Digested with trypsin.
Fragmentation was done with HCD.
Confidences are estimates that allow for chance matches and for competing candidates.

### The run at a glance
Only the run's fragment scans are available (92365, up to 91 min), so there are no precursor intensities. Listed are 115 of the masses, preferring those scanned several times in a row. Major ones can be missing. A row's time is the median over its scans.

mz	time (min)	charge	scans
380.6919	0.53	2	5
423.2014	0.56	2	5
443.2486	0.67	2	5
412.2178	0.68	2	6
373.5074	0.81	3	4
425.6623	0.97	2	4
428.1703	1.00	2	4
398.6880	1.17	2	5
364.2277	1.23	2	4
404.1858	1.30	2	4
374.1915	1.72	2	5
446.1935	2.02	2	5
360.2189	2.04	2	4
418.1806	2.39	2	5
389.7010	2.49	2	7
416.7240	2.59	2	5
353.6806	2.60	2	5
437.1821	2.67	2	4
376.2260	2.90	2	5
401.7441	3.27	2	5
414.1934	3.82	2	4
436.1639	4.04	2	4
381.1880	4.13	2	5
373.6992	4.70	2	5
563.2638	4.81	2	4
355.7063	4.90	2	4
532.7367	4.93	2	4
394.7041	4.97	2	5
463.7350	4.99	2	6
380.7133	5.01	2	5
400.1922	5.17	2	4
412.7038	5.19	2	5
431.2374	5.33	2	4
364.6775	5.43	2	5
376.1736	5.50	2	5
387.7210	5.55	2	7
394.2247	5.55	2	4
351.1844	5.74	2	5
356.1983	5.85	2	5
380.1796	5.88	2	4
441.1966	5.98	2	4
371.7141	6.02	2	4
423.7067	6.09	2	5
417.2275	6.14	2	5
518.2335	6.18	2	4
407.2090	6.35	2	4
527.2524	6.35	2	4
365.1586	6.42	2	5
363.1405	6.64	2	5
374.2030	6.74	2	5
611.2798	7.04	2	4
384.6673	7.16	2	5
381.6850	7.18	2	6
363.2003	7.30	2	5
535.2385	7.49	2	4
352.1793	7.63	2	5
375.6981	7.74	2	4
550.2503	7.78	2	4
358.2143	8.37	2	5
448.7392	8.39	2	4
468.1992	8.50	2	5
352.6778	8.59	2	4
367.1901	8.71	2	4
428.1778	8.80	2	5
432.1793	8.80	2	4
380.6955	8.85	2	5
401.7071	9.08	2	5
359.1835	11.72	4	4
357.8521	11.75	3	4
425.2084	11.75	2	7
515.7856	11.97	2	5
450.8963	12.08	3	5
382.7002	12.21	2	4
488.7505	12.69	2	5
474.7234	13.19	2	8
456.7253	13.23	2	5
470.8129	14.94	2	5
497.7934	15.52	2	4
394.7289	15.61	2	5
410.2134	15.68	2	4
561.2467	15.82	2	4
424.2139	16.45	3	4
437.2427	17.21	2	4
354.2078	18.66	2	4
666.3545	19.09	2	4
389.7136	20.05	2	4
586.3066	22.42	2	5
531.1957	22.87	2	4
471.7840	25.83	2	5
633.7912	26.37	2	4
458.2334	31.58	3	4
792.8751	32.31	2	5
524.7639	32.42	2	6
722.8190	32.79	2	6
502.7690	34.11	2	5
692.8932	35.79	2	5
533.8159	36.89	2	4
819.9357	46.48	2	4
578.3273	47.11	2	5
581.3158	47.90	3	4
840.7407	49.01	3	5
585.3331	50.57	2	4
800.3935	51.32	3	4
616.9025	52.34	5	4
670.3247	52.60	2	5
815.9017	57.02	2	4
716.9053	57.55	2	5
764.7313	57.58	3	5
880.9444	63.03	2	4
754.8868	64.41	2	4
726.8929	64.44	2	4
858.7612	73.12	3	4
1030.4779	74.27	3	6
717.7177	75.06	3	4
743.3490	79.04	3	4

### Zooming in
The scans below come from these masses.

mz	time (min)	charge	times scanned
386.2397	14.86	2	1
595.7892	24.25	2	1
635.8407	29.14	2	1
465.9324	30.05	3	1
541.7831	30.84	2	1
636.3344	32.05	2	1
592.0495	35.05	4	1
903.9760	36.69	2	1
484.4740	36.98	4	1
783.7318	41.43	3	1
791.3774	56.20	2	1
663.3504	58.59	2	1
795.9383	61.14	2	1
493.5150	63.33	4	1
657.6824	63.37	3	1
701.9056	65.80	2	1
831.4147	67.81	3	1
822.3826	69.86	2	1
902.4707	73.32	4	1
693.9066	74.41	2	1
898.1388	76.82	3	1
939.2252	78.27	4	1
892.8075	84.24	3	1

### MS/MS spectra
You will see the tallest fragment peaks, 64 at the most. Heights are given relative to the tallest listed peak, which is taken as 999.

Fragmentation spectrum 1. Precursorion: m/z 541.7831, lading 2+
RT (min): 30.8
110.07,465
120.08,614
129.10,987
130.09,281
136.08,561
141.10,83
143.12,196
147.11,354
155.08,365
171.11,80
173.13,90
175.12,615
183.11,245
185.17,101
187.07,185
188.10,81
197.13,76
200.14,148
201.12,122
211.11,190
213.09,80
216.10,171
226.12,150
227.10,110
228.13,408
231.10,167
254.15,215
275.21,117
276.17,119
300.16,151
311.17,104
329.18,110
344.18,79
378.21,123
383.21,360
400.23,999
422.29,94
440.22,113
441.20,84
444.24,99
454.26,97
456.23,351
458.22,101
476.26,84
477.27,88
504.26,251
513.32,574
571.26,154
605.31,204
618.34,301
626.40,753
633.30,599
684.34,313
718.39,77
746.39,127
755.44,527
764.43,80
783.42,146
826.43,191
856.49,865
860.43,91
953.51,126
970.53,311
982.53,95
Leading candidate: EGLVLDHGSR
Est. probability: 99%
Interpreted peaks:
110.07,imm H
175.12,y1
187.07,b2
300.16,b3
383.21,y7-18^2
456.23,y4
477.27,y9^2
571.26,y5
684.34,y6
746.39,b7-18
783.42,y7
953.51,y9

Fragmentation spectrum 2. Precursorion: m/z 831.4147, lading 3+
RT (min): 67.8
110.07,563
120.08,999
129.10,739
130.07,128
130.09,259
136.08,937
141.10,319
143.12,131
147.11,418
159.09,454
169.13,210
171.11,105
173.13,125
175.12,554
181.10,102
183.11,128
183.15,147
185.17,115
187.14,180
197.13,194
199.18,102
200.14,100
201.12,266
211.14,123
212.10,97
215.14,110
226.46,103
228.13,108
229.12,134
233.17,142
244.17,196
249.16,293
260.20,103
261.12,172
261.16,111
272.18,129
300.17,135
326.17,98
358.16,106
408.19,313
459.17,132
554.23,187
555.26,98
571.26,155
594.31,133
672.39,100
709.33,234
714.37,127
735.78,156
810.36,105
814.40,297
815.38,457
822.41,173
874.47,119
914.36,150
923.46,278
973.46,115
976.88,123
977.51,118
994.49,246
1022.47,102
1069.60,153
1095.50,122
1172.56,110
Leading candidate: DKIDELPMATGVEVATIDSFQGR
Est. probability: 90%
Interpreted peaks:
120.08,imm F
175.12,y1
594.31,y5
709.33,y6
714.37,b6
822.41,y7
923.46,y8
994.49,y9

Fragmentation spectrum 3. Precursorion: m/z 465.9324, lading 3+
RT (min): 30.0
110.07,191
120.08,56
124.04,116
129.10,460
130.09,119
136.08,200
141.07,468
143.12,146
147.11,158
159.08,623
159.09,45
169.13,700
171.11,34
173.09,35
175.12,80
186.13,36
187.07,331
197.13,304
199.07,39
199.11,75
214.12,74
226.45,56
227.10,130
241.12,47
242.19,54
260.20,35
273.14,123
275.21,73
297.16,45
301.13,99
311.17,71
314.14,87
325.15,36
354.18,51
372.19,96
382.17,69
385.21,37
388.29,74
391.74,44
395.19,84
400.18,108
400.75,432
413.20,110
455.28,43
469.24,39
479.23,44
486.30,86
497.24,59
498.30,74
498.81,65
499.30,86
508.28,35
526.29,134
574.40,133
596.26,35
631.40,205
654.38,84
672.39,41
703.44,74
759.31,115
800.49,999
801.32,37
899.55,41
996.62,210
Leading candidate: GEGGVPVPESVLKK
Est. probability: 99%
Interpreted peaks:
129.10,y1-18
130.09,y1-17
147.11,y1
159.08,a2
169.13,internal VP-28
187.07,b2
197.13,internal VP
199.11,internal PE-28
214.12,internal GGV
227.10,internal PE
242.19,internal LK
275.21,y2
311.17,internal GGVP
314.14,internal PES
372.19,a5
382.17,b5-18
388.29,y3
391.74,y7-18^2
400.18,b5
400.75,y7^2
413.20,internal VPES
479.23,b6-18
497.24,b6
498.81,y9^2
526.29,internal PESVL
574.40,y5
654.38,internal PESVLK
703.44,y6
800.49,y7
899.55,y8
996.62,y9

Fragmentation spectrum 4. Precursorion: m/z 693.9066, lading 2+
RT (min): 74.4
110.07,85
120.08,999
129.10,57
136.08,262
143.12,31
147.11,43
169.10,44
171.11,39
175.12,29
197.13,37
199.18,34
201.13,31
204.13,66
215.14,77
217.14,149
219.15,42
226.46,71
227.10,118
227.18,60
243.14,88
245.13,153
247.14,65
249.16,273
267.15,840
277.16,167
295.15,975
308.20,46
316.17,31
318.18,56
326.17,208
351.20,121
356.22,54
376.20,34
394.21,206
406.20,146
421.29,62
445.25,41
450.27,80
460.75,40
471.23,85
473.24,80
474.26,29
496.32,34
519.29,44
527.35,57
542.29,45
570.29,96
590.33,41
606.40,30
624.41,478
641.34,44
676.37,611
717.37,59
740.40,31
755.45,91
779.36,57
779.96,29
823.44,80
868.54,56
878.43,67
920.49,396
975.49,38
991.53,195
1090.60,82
Leading candidate: YLEILMPPLIGK
Est. probability: 99%
Interpreted peaks:
129.10,y1-18
136.08,imm Y
147.11,y1
204.13,y2
249.16,a2
277.16,b2
406.20,b3
519.29,b4
527.35,y5
624.41,y6
755.45,y7
868.54,y8

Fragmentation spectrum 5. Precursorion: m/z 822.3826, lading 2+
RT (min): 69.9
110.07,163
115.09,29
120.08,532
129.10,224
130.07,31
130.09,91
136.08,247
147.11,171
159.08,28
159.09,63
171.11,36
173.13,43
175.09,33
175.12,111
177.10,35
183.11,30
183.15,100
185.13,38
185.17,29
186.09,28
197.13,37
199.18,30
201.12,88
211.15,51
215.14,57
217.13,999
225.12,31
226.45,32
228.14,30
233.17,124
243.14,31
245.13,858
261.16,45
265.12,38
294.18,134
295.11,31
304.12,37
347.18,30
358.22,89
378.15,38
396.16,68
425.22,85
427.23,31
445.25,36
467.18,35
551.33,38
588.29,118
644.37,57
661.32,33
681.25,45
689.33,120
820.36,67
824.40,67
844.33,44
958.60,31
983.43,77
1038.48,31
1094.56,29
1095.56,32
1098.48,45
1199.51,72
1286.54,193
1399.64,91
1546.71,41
Leading candidate: PFISTDYMTYMFK
Est. probability: 90%
Interpreted peaks:
120.08,imm F
129.10,y1-18
130.09,y1-17
136.08,imm Y
147.11,y1
173.13,internal IS-28
183.11,internal IS-18
201.12,internal IS
217.13,a2
233.17,internal FI-28
245.13,b2
261.16,internal FI
265.12,internal TY
294.18,y2
295.11,internal YM
304.12,internal STD
358.22,b3
378.15,internal YMT-18
396.16,internal YMT
425.22,y3
427.23,b4-18
445.25,b4
467.18,internal STDY
588.29,y4
661.32,b6
689.33,y5
820.36,y6
824.40,b7
983.43,y7
1038.48,b9-18
1098.48,y8
1199.51,y9
1286.54,y10
1399.64,y11
1546.71,y12

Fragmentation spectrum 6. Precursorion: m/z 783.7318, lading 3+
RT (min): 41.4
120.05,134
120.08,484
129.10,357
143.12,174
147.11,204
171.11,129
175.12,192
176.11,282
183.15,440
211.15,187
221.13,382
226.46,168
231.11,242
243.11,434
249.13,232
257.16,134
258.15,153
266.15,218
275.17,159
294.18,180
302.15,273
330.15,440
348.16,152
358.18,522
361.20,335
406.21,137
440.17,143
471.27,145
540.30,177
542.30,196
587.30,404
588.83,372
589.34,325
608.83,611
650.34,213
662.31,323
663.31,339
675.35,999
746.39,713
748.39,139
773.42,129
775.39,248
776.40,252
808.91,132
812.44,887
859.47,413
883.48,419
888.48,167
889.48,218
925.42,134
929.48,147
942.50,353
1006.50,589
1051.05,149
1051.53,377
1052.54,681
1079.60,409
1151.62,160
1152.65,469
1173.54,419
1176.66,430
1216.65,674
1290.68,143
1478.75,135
Leading candidate: FTAATLEHGMNPPVAPKPEWR
Est. probability: 99%
Interpreted peaks:
120.08,imm F
175.12,y1
221.13,a2
231.11,b2-18
249.13,b2
294.18,internal PPV
302.15,b3-18
361.20,y2
440.17,internal HGMN
587.30,y4
588.83,y10^2
808.91,b16-18^2
812.44,y6
883.48,y7
929.48,y16^2
1051.05,y19^2
1079.60,y9
1173.54,b11
1176.66,y10
1478.75,y13

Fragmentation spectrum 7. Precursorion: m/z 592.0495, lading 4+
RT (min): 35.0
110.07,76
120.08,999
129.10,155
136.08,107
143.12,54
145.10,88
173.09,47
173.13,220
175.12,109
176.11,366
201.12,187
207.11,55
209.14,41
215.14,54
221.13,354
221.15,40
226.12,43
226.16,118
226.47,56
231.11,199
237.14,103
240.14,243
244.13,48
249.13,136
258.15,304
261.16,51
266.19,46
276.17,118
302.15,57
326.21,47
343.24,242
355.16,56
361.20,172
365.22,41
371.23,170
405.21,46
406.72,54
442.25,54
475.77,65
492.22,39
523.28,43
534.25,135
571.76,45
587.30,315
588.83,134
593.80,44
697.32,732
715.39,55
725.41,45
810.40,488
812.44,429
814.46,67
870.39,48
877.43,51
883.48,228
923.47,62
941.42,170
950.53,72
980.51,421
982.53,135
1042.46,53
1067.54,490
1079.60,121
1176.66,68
Against scan 6, the neutral mass is about 16.00 Da heavier. Shared peaks include scan 6's y1, y2, y4, y6, y7, y9, y10 and y10^2.
Leading candidate: FTAATLEHGM[+15.9949]NPPVAPKPEWR
Est. probability: 99%
Interpreted peaks:
110.07,imm H
120.08,imm F
175.12,y1
221.13,a2
226.12,internal TAA-18
231.11,b2-18
244.13,internal TAA
249.13,b2
302.15,b3-18
361.20,y2
365.22,internal PPVA
406.72,y6^2
442.25,y7^2
587.30,y4
588.83,y10^2
715.39,y5
812.44,y6
883.48,y7
1079.60,y9
1176.66,y10
Probable second peptide in the scan: ISGLIYEETR/2 at m/z 590.81, with b2 201.12, b3 258.15, y2 276.17, b4 371.23, y3 405.21, y4 534.25, y5 697.32, y6 810.40, y8 980.51, y9 1067.54

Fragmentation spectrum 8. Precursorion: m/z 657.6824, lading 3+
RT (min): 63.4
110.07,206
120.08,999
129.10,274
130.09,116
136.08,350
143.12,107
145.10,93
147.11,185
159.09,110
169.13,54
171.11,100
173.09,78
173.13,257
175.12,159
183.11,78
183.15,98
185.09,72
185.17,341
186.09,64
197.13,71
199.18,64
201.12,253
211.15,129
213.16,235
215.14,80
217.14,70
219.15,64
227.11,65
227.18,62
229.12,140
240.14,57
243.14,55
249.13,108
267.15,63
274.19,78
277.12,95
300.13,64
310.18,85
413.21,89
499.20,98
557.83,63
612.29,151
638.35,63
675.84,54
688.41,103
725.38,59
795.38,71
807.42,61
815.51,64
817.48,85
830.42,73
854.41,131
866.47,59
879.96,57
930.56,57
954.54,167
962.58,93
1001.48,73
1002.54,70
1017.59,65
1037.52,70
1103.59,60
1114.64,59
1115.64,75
Leading candidate: VLVLDEADHLLDMGFRK
Est. probability: 90%
Interpreted peaks:
110.07,imm H
120.08,imm F
129.10,y1-18
130.09,y1-17
147.11,y1
185.17,a2
213.16,b2
217.14,y3-17^2
638.35,y5
830.42,y14^2
866.47,y7
879.96,y15^2

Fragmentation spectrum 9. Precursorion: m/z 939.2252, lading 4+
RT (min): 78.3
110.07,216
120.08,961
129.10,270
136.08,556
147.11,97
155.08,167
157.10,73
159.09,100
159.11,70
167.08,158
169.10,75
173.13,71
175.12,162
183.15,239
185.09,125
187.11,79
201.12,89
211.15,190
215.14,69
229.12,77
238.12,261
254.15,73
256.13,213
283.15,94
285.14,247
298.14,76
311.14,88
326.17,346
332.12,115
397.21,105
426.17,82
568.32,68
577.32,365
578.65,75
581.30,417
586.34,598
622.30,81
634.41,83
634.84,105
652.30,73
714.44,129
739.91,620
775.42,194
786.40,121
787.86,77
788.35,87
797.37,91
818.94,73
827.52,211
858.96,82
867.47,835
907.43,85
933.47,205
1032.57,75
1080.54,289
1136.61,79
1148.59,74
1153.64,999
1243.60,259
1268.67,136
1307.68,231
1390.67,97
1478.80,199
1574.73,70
Leading candidate: not identified

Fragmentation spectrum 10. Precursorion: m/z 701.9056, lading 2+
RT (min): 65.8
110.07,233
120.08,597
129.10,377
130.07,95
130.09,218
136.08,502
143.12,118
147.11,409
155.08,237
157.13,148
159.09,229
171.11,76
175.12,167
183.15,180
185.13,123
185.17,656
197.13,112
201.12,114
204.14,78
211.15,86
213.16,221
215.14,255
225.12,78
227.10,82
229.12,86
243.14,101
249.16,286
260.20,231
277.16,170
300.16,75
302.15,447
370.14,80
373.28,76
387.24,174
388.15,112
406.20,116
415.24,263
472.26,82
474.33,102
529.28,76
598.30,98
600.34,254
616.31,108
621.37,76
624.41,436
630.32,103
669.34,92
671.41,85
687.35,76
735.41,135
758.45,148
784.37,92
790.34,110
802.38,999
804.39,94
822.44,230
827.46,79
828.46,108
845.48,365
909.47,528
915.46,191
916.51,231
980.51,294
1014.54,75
Relative to scan 4, this peptide measures about 16.00 Da heavier. The peaks in common include that scan's b2, b3, y1, y2 and y6.
Leading candidate: YLEILM[+15.9949]PPLIGK
Est. probability: 90%
Interpreted peaks:
129.10,y1-18
130.09,y1-17
136.08,imm Y
147.11,y1
204.14,y2
249.16,a2
277.16,b2
406.20,b3
624.41,y6

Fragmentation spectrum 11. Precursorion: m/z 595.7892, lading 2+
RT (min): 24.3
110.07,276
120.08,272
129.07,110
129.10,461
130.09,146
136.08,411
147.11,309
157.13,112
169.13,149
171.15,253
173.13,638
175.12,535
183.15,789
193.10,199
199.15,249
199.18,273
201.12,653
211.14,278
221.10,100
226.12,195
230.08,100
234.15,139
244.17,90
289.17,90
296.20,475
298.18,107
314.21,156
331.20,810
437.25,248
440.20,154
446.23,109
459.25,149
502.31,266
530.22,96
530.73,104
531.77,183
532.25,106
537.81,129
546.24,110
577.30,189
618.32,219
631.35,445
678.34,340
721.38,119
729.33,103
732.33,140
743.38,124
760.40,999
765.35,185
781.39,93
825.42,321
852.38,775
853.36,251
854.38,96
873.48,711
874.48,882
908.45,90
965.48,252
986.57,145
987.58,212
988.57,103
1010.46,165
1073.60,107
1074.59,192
Leading candidate: GAPLSSTMDPSK
Est. probability: 99%
Interpreted peaks:
129.07,b2
129.10,y1-18
130.09,y1-17
147.11,y1
226.12,b3
234.15,y2
331.20,y3
446.23,y4
531.77,y10^2
765.35,y7
852.38,y8
965.48,y9

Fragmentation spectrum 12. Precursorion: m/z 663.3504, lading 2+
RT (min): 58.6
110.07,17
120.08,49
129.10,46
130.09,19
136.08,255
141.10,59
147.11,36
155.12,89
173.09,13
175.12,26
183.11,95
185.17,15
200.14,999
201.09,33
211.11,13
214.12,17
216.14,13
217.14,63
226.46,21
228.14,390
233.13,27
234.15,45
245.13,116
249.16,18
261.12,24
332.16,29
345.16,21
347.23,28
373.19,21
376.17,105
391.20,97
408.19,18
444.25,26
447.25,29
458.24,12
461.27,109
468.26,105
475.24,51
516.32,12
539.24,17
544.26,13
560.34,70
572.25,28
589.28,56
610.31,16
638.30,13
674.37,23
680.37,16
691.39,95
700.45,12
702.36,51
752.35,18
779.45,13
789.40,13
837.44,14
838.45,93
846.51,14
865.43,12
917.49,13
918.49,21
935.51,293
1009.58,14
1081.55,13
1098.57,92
Leading candidate: NIYPFMVNLSK
Est. probability: 99%
Interpreted peaks:
120.08,imm F
129.10,y1-18
130.09,y1-17
136.08,imm Y
147.11,y1
200.14,a2
211.11,b2-17
214.12,internal VN
216.14,y2-18
217.14,internal PF-28
228.14,b2
233.13,internal YP-28
234.15,y2
245.13,internal PF
261.12,internal YP
345.16,internal MVN
347.23,y3
373.19,b3-18
376.17,internal PFM
391.20,b3
408.19,internal YPF
444.25,y4-17
458.24,internal MVNL
461.27,y4
468.26,y8^2
475.24,internal PFMV
539.24,internal YPFM
560.34,y5
589.28,internal PFMVN
691.39,y6
702.36,internal PFMVNL
837.44,a7
838.45,y7
865.43,b7
917.49,y8-18
918.49,y8-17
935.51,y8
1081.55,y9-17
1098.57,y9

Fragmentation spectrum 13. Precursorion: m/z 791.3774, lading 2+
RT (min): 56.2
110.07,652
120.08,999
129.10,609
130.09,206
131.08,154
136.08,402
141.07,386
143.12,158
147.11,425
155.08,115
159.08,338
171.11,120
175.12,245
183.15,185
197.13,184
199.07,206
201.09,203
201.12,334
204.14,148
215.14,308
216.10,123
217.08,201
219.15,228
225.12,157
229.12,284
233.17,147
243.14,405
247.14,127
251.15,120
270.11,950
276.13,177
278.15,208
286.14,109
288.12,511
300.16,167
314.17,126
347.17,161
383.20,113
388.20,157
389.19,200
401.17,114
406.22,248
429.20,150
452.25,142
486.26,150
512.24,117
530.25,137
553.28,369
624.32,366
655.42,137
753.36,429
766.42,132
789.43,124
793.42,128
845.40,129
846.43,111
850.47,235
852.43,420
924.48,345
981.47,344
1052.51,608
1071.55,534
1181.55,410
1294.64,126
Leading candidate: ASELEAEVEAFQMK
Est. probability: 99%
Interpreted peaks:
120.08,imm F
129.10,y1-18
130.09,y1-17
131.08,a2
141.07,b2-18
147.11,y1
159.08,b2
199.07,internal SE-18
201.09,internal EA
201.12,internal EV-28
215.14,internal EL-28
217.08,internal SE
225.12,internal EL-18
229.12,internal EV
243.14,internal EL
270.11,b3-18
276.13,internal FQ
278.15,y2
288.12,b3
300.16,internal AEV
314.17,internal LEA
347.17,internal AFQ
383.20,b4-18
388.20,y3-18
389.19,y3-17
406.22,y3
429.20,internal EAEV
512.24,b5-18
530.25,b5
553.28,y4
624.32,y5
753.36,y6
852.43,y7
981.47,y8
1052.51,y9
1181.55,y10
1294.64,y11

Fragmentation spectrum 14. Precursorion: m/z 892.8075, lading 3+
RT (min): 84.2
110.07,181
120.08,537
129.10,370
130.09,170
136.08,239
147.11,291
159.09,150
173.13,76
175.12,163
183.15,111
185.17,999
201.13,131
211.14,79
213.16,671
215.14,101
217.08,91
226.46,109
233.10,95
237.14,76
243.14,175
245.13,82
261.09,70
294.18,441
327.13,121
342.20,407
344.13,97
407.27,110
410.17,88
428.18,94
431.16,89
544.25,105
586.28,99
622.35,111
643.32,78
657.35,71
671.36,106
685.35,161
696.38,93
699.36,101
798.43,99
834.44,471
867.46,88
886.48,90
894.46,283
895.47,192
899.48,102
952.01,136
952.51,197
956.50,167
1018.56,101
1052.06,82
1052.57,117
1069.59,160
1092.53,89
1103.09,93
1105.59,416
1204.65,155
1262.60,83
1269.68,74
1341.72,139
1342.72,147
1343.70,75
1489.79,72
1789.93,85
Leading candidate: VIEMTSILGPFFHVSALPDNTIFK
Est. probability: 99%
Interpreted peaks:
110.07,imm H
120.08,imm F
129.10,y1-18
130.09,y1-17
147.11,y1
173.13,internal SI-28
183.15,internal LP-28
185.17,a2
201.13,internal SI
211.14,internal LP
213.16,b2
215.14,internal TI
233.10,internal MT
237.14,internal HV
243.14,internal IE
245.13,internal PF
261.09,internal EM
294.18,y2
327.13,internal PDN
342.20,b3
407.27,y3
428.18,internal PDNT
622.35,y5
643.32,b6-18
671.36,y12^2
834.44,y7
895.47,y16^2
952.01,y17^2
952.51,y17^2+i
1018.56,y9
1052.06,y19^2
1052.57,y19^2+i
1105.59,y10
1204.65,y11
1341.72,y12
1342.72,y12+i
1789.93,y16

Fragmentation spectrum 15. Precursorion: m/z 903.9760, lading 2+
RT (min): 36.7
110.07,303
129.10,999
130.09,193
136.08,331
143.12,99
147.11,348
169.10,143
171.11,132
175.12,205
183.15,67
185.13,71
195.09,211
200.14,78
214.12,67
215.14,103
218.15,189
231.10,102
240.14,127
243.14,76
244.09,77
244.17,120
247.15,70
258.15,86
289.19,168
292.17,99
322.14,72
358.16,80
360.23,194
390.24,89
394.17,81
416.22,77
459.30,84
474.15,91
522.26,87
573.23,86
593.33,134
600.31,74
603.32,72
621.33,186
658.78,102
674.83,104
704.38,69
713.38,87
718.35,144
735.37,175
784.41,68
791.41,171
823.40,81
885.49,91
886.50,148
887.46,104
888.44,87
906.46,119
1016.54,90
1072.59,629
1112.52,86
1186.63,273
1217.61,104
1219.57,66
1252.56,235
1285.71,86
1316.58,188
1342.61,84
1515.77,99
Leading candidate: KYTEVNPALSNMVAAAK
Est. probability: 99%
Interpreted peaks:
129.10,y1-18
130.09,y1-17
136.08,imm Y
143.12,internal VA-28
147.11,y1
169.10,internal PA
171.11,internal VA
185.13,internal AL
200.14,y2-18
214.12,internal VN
218.15,y2
231.10,internal TE
289.19,y3
292.17,b2
360.23,y4
459.30,y5
522.26,b4
593.33,a5
600.31,b11-18^2
603.32,b5-18
621.33,b5
674.83,b12^2
704.38,y7
718.35,b6-17
735.37,b6
791.41,y8
886.50,y9-18
887.46,y9-17
1016.54,b9
1072.59,y11
1186.63,y12
1217.61,b11
1285.71,y13

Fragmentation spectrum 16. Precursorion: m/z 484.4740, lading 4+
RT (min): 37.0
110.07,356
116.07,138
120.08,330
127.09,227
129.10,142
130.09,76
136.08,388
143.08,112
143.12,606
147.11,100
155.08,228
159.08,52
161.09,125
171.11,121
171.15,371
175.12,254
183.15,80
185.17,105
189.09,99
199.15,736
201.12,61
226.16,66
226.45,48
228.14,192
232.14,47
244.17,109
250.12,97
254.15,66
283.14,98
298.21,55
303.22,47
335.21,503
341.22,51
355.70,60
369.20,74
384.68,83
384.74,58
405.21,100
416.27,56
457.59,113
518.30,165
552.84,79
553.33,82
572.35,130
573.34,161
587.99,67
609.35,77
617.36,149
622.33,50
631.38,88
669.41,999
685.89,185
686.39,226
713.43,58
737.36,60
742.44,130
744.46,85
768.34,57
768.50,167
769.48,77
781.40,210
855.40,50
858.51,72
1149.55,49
Leading candidate: GPYFPSHFFSPGNMHGR
Est. probability: 90%
Interpreted peaks:
110.07,imm H
120.08,imm F
127.09,a2
136.08,imm Y
155.08,b2
175.12,y1
232.14,y2
369.20,y3
384.68,y7^2
855.40,y8
Probable second peptide in the scan: VVVPGVIGAR/2 at m/z 483.81, with b2 199.15, b3 298.21, y4 416.27, y6 572.35, y7 669.41

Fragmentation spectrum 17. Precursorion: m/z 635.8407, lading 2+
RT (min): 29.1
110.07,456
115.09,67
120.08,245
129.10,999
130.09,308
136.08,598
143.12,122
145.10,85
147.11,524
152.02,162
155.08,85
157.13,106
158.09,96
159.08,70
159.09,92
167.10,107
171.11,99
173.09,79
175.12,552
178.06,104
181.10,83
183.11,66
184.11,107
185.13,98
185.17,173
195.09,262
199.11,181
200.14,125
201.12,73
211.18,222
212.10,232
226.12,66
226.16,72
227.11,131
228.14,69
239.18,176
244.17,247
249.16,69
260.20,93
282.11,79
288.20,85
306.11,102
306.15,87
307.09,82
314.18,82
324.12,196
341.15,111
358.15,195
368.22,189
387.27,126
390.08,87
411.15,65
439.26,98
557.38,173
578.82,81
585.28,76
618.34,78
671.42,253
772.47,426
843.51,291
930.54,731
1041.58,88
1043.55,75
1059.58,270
Leading candidate: NPESATNGIVLR
Est. probability: 99%
Interpreted peaks:
158.09,y1-17
175.12,y1
184.11,a2
212.10,b2
288.20,y2
324.12,b3-17
341.15,b3
387.27,y3
411.15,b4-17
557.38,y5
578.82,y11^2
671.42,y6
772.47,y7
843.51,y8
930.54,y9
1041.58,y10-18
1059.58,y10

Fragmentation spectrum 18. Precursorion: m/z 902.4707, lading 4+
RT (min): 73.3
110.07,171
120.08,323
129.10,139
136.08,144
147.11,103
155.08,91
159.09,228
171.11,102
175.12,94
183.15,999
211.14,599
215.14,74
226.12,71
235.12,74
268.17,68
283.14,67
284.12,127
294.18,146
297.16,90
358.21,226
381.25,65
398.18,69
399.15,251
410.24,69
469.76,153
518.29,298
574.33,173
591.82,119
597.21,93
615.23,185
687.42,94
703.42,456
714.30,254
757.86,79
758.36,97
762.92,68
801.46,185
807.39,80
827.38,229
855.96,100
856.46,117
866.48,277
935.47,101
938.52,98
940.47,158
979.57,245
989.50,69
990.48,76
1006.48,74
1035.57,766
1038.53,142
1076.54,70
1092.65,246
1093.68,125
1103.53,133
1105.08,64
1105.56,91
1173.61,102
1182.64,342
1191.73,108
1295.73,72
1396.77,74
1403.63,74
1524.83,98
Leading candidate: LGIPIFYGTDAIHGNNNVWGATIFPHNIGLGATR
Est. probability: 99%
Interpreted peaks:
110.07,imm H
120.08,imm F
136.08,imm Y
159.09,imm W
171.11,b2
175.12,y1
183.15,internal IP-28
211.14,internal IP
215.14,internal TI
235.12,internal PH
268.17,internal GIP
358.21,internal PIF
381.25,b4
469.76,y9^2
518.29,y10^2
574.33,y6
591.82,y11^2
687.42,y7
762.92,y15^2
801.46,y8
855.96,y16^2
856.46,y16^2+i
938.52,y9
940.47,b18-17^2
989.50,y28^3
1035.57,y10
1038.53,y29^3
1105.08,y21^2
1173.61,y22^2
1182.64,y11
1295.73,y12
1396.77,y13
1524.83,y15

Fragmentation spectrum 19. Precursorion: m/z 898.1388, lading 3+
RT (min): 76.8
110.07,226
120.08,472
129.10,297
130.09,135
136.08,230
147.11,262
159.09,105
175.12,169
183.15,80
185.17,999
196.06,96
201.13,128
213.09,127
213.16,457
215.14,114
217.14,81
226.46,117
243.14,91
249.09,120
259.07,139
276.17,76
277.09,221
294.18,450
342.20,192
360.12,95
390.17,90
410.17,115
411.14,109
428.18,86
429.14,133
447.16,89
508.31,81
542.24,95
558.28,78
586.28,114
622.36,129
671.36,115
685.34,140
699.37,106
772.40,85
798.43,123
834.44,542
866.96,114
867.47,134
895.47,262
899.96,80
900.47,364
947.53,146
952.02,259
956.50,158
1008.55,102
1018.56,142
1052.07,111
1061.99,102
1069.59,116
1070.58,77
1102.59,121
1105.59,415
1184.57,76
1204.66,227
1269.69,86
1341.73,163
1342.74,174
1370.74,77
Against scan 14, the neutral mass is about 15.99 Da heavier. The peaks in common include scan 14's y9, y10, y11, y12, y12^2, y16^2, y17^2 and y19^2.
Leading candidate: VIEM[+15.9949]TSILGPFFHVSALPDNTIFK
Est. probability: 99%
Interpreted peaks:
110.07,imm H
120.08,imm F
129.10,y1-18
130.09,y1-17
147.11,y1
185.17,a2
201.13,internal SI
213.09,internal PD
213.16,b2
215.14,internal TI
243.14,internal IE
249.09,internal M[+15.9949]T
259.07,internal EM[+15.9949]-18
276.17,y2-18
277.09,internal EM[+15.9949]
294.18,y2
342.20,b3
390.17,internal IEM[+15.9949]
428.18,internal PDNT
508.31,y4
622.36,y5
671.36,y12^2
772.40,b7-18
834.44,y7
866.96,y15^2
867.47,y15^2+i
895.47,y16^2
947.53,y8
952.02,y17^2
1008.55,y18^2
1018.56,y9
1052.07,y19^2
1102.59,y20^2
1105.59,y10
1204.66,y11
1341.73,y12
1342.74,y12+i

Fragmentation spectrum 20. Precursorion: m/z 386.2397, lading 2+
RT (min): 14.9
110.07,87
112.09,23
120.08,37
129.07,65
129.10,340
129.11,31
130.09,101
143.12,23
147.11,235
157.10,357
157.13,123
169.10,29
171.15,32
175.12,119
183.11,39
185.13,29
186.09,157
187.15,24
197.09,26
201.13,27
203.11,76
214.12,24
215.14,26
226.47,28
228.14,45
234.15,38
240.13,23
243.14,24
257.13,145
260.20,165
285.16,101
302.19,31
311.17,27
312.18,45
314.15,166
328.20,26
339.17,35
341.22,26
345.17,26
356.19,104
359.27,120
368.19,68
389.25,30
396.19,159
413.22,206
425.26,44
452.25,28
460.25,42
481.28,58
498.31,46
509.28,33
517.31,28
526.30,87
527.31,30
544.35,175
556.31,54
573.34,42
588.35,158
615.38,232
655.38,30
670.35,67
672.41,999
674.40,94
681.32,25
Leading candidate: VGAGQVIK
Est. probability: 99%
Interpreted peaks:
129.07,internal GA
129.10,a2
130.09,y1-17
147.11,y1
157.10,b2
186.09,internal GQ
228.14,b3
257.13,internal AGQ
260.20,y2
285.16,b4
314.15,internal GAGQ
341.22,internal QVI
356.19,internal AGQV
359.27,y3
396.19,b5-17
413.22,b5
544.35,y5
615.38,y6
655.38,y7-17
672.41,y7

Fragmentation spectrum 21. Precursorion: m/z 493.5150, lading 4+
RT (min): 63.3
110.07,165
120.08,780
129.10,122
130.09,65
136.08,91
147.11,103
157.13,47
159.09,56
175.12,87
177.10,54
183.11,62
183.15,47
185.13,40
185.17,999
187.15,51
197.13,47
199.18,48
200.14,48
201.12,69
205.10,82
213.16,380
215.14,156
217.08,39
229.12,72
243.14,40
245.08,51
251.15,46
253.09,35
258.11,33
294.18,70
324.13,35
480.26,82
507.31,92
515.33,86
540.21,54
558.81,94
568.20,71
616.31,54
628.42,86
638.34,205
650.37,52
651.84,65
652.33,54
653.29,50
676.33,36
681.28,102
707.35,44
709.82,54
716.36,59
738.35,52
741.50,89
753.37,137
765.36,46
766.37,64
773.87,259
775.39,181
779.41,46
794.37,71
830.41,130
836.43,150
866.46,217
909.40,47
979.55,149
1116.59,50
The same neutral mass as scan 8, in a different charge state and at about the same time. Recurring here: that scan's b2, y1, y5, y7 and y14^2.
Leading candidate: VLVLDEADHLLDMGFRK
Est. probability: 99%
Interpreted peaks:
110.07,imm H
120.08,imm F
129.10,y1-18
130.09,y1-17
147.11,y1
177.10,internal GF-28
185.17,a2
201.12,internal LD-28
205.10,internal GF
213.16,b2
217.08,internal DE-28
229.12,internal LD
245.08,internal DE
251.15,internal HL
253.09,internal DH
324.13,internal ADH
507.31,y4
558.81,y9^2
616.31,y10^2
638.34,y5
651.84,y11^2
707.35,y12-18^2
716.36,y12^2
753.37,y6
765.36,y13-17^2
773.87,y13^2
830.41,y14^2
866.46,y7
979.55,y8

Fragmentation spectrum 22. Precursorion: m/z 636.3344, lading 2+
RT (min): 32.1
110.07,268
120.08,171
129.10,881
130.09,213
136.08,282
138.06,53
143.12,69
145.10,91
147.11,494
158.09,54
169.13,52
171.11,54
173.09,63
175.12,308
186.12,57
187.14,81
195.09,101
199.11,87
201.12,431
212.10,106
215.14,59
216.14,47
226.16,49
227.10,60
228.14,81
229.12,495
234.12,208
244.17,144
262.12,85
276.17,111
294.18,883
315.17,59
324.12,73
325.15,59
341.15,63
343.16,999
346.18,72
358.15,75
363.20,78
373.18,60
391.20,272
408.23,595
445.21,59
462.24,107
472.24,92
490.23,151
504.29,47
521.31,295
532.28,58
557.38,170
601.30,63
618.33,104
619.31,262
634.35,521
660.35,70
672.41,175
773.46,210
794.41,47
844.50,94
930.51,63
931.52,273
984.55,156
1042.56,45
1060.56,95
Relative to scan 17, the neutral mass is about 0.99 Da heavier. Recurring here: scan 17's b2, b3, y1 and y5. Shifted by that mass: scan 17's y6 to 672.41, y7 to 773.46, y8 to 844.50, y9 to 931.52, y10 to 1060.56.
Leading candidate: NPESATN[+0.9840]GIVLR
Est. probability: 90%
Interpreted peaks:
158.09,y1-17
175.12,y1
212.10,b2
324.12,b3-17
341.15,b3
557.38,y5
672.41,y6
773.46,y7
844.50,y8
931.52,y9
1042.56,y10-18
1060.56,y10

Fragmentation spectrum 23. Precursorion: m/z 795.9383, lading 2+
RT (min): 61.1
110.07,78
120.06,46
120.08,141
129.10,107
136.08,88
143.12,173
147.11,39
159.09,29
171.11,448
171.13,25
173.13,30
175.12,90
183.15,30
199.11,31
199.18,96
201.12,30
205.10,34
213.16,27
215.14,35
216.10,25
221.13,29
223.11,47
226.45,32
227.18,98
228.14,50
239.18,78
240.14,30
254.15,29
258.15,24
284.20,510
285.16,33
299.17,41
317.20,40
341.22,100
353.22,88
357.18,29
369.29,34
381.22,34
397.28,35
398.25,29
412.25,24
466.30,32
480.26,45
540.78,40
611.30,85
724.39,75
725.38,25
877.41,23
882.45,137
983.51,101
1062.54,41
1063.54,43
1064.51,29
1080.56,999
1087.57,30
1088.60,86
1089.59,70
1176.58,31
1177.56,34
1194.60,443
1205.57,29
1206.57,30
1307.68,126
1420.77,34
Leading candidate: AVLLNPTSAIMYAAR
Est. probability: 99%
Interpreted peaks:
136.08,imm Y
143.12,a2
171.11,b2
175.12,y1
199.11,internal PT
199.18,internal LL-28
213.16,internal VL
227.18,internal LL
228.14,internal LN
284.20,b3
317.20,y3
341.22,internal LLN
357.18,internal PTSA
369.29,a4
397.28,b4
480.26,y4
540.78,y10^2
611.30,y5
724.39,y6
882.45,y8
983.51,y9
1062.54,y10-18
1063.54,y10-18+i
1080.56,y10
1176.58,y11-18
1177.56,y11-17
1194.60,y11
1307.68,y12
1420.77,y13

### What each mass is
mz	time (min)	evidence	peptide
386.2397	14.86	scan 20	VGAGQVIK
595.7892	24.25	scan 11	GAPLSSTMDPSK
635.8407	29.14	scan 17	NPESATNGIVLR
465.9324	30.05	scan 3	GEGGVPVPESVLKK
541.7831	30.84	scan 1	EGLVLDHGSR
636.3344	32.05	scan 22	NPESATN[+0.9840]GIVLR
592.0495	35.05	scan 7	FTAATLEHGM[+15.9949]NPPVAPKPEWR
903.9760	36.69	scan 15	KYTEVNPALSNMVAAAK
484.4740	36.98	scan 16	GPYFPSHFFSPGNMHGR
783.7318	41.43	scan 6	FTAATLEHGMNPPVAPKPEWR
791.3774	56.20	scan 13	ASELEAEVEAFQMK
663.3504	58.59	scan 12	NIYPFMVNLSK
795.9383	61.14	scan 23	AVLLNPTSAIMYAAR
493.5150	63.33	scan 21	VLVLDEADHLLDMGFRK
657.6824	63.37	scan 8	VLVLDEADHLLDMGFRK
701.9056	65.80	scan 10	YLEILM[+15.9949]PPLIGK
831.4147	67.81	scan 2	DKIDELPMATGVEVATIDSFQGR
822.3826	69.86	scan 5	PFISTDYMTYMFK
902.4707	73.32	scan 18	LGIPIFYGTDAIHGNNNVWGATIFPHNIGLGATR
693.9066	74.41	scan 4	YLEILMPPLIGK
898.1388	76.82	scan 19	VIEM[+15.9949]TSILGPFFHVSALPDNTIFK
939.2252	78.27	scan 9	unknown
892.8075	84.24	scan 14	VIEMTSILGPFFHVSALPDNTIFK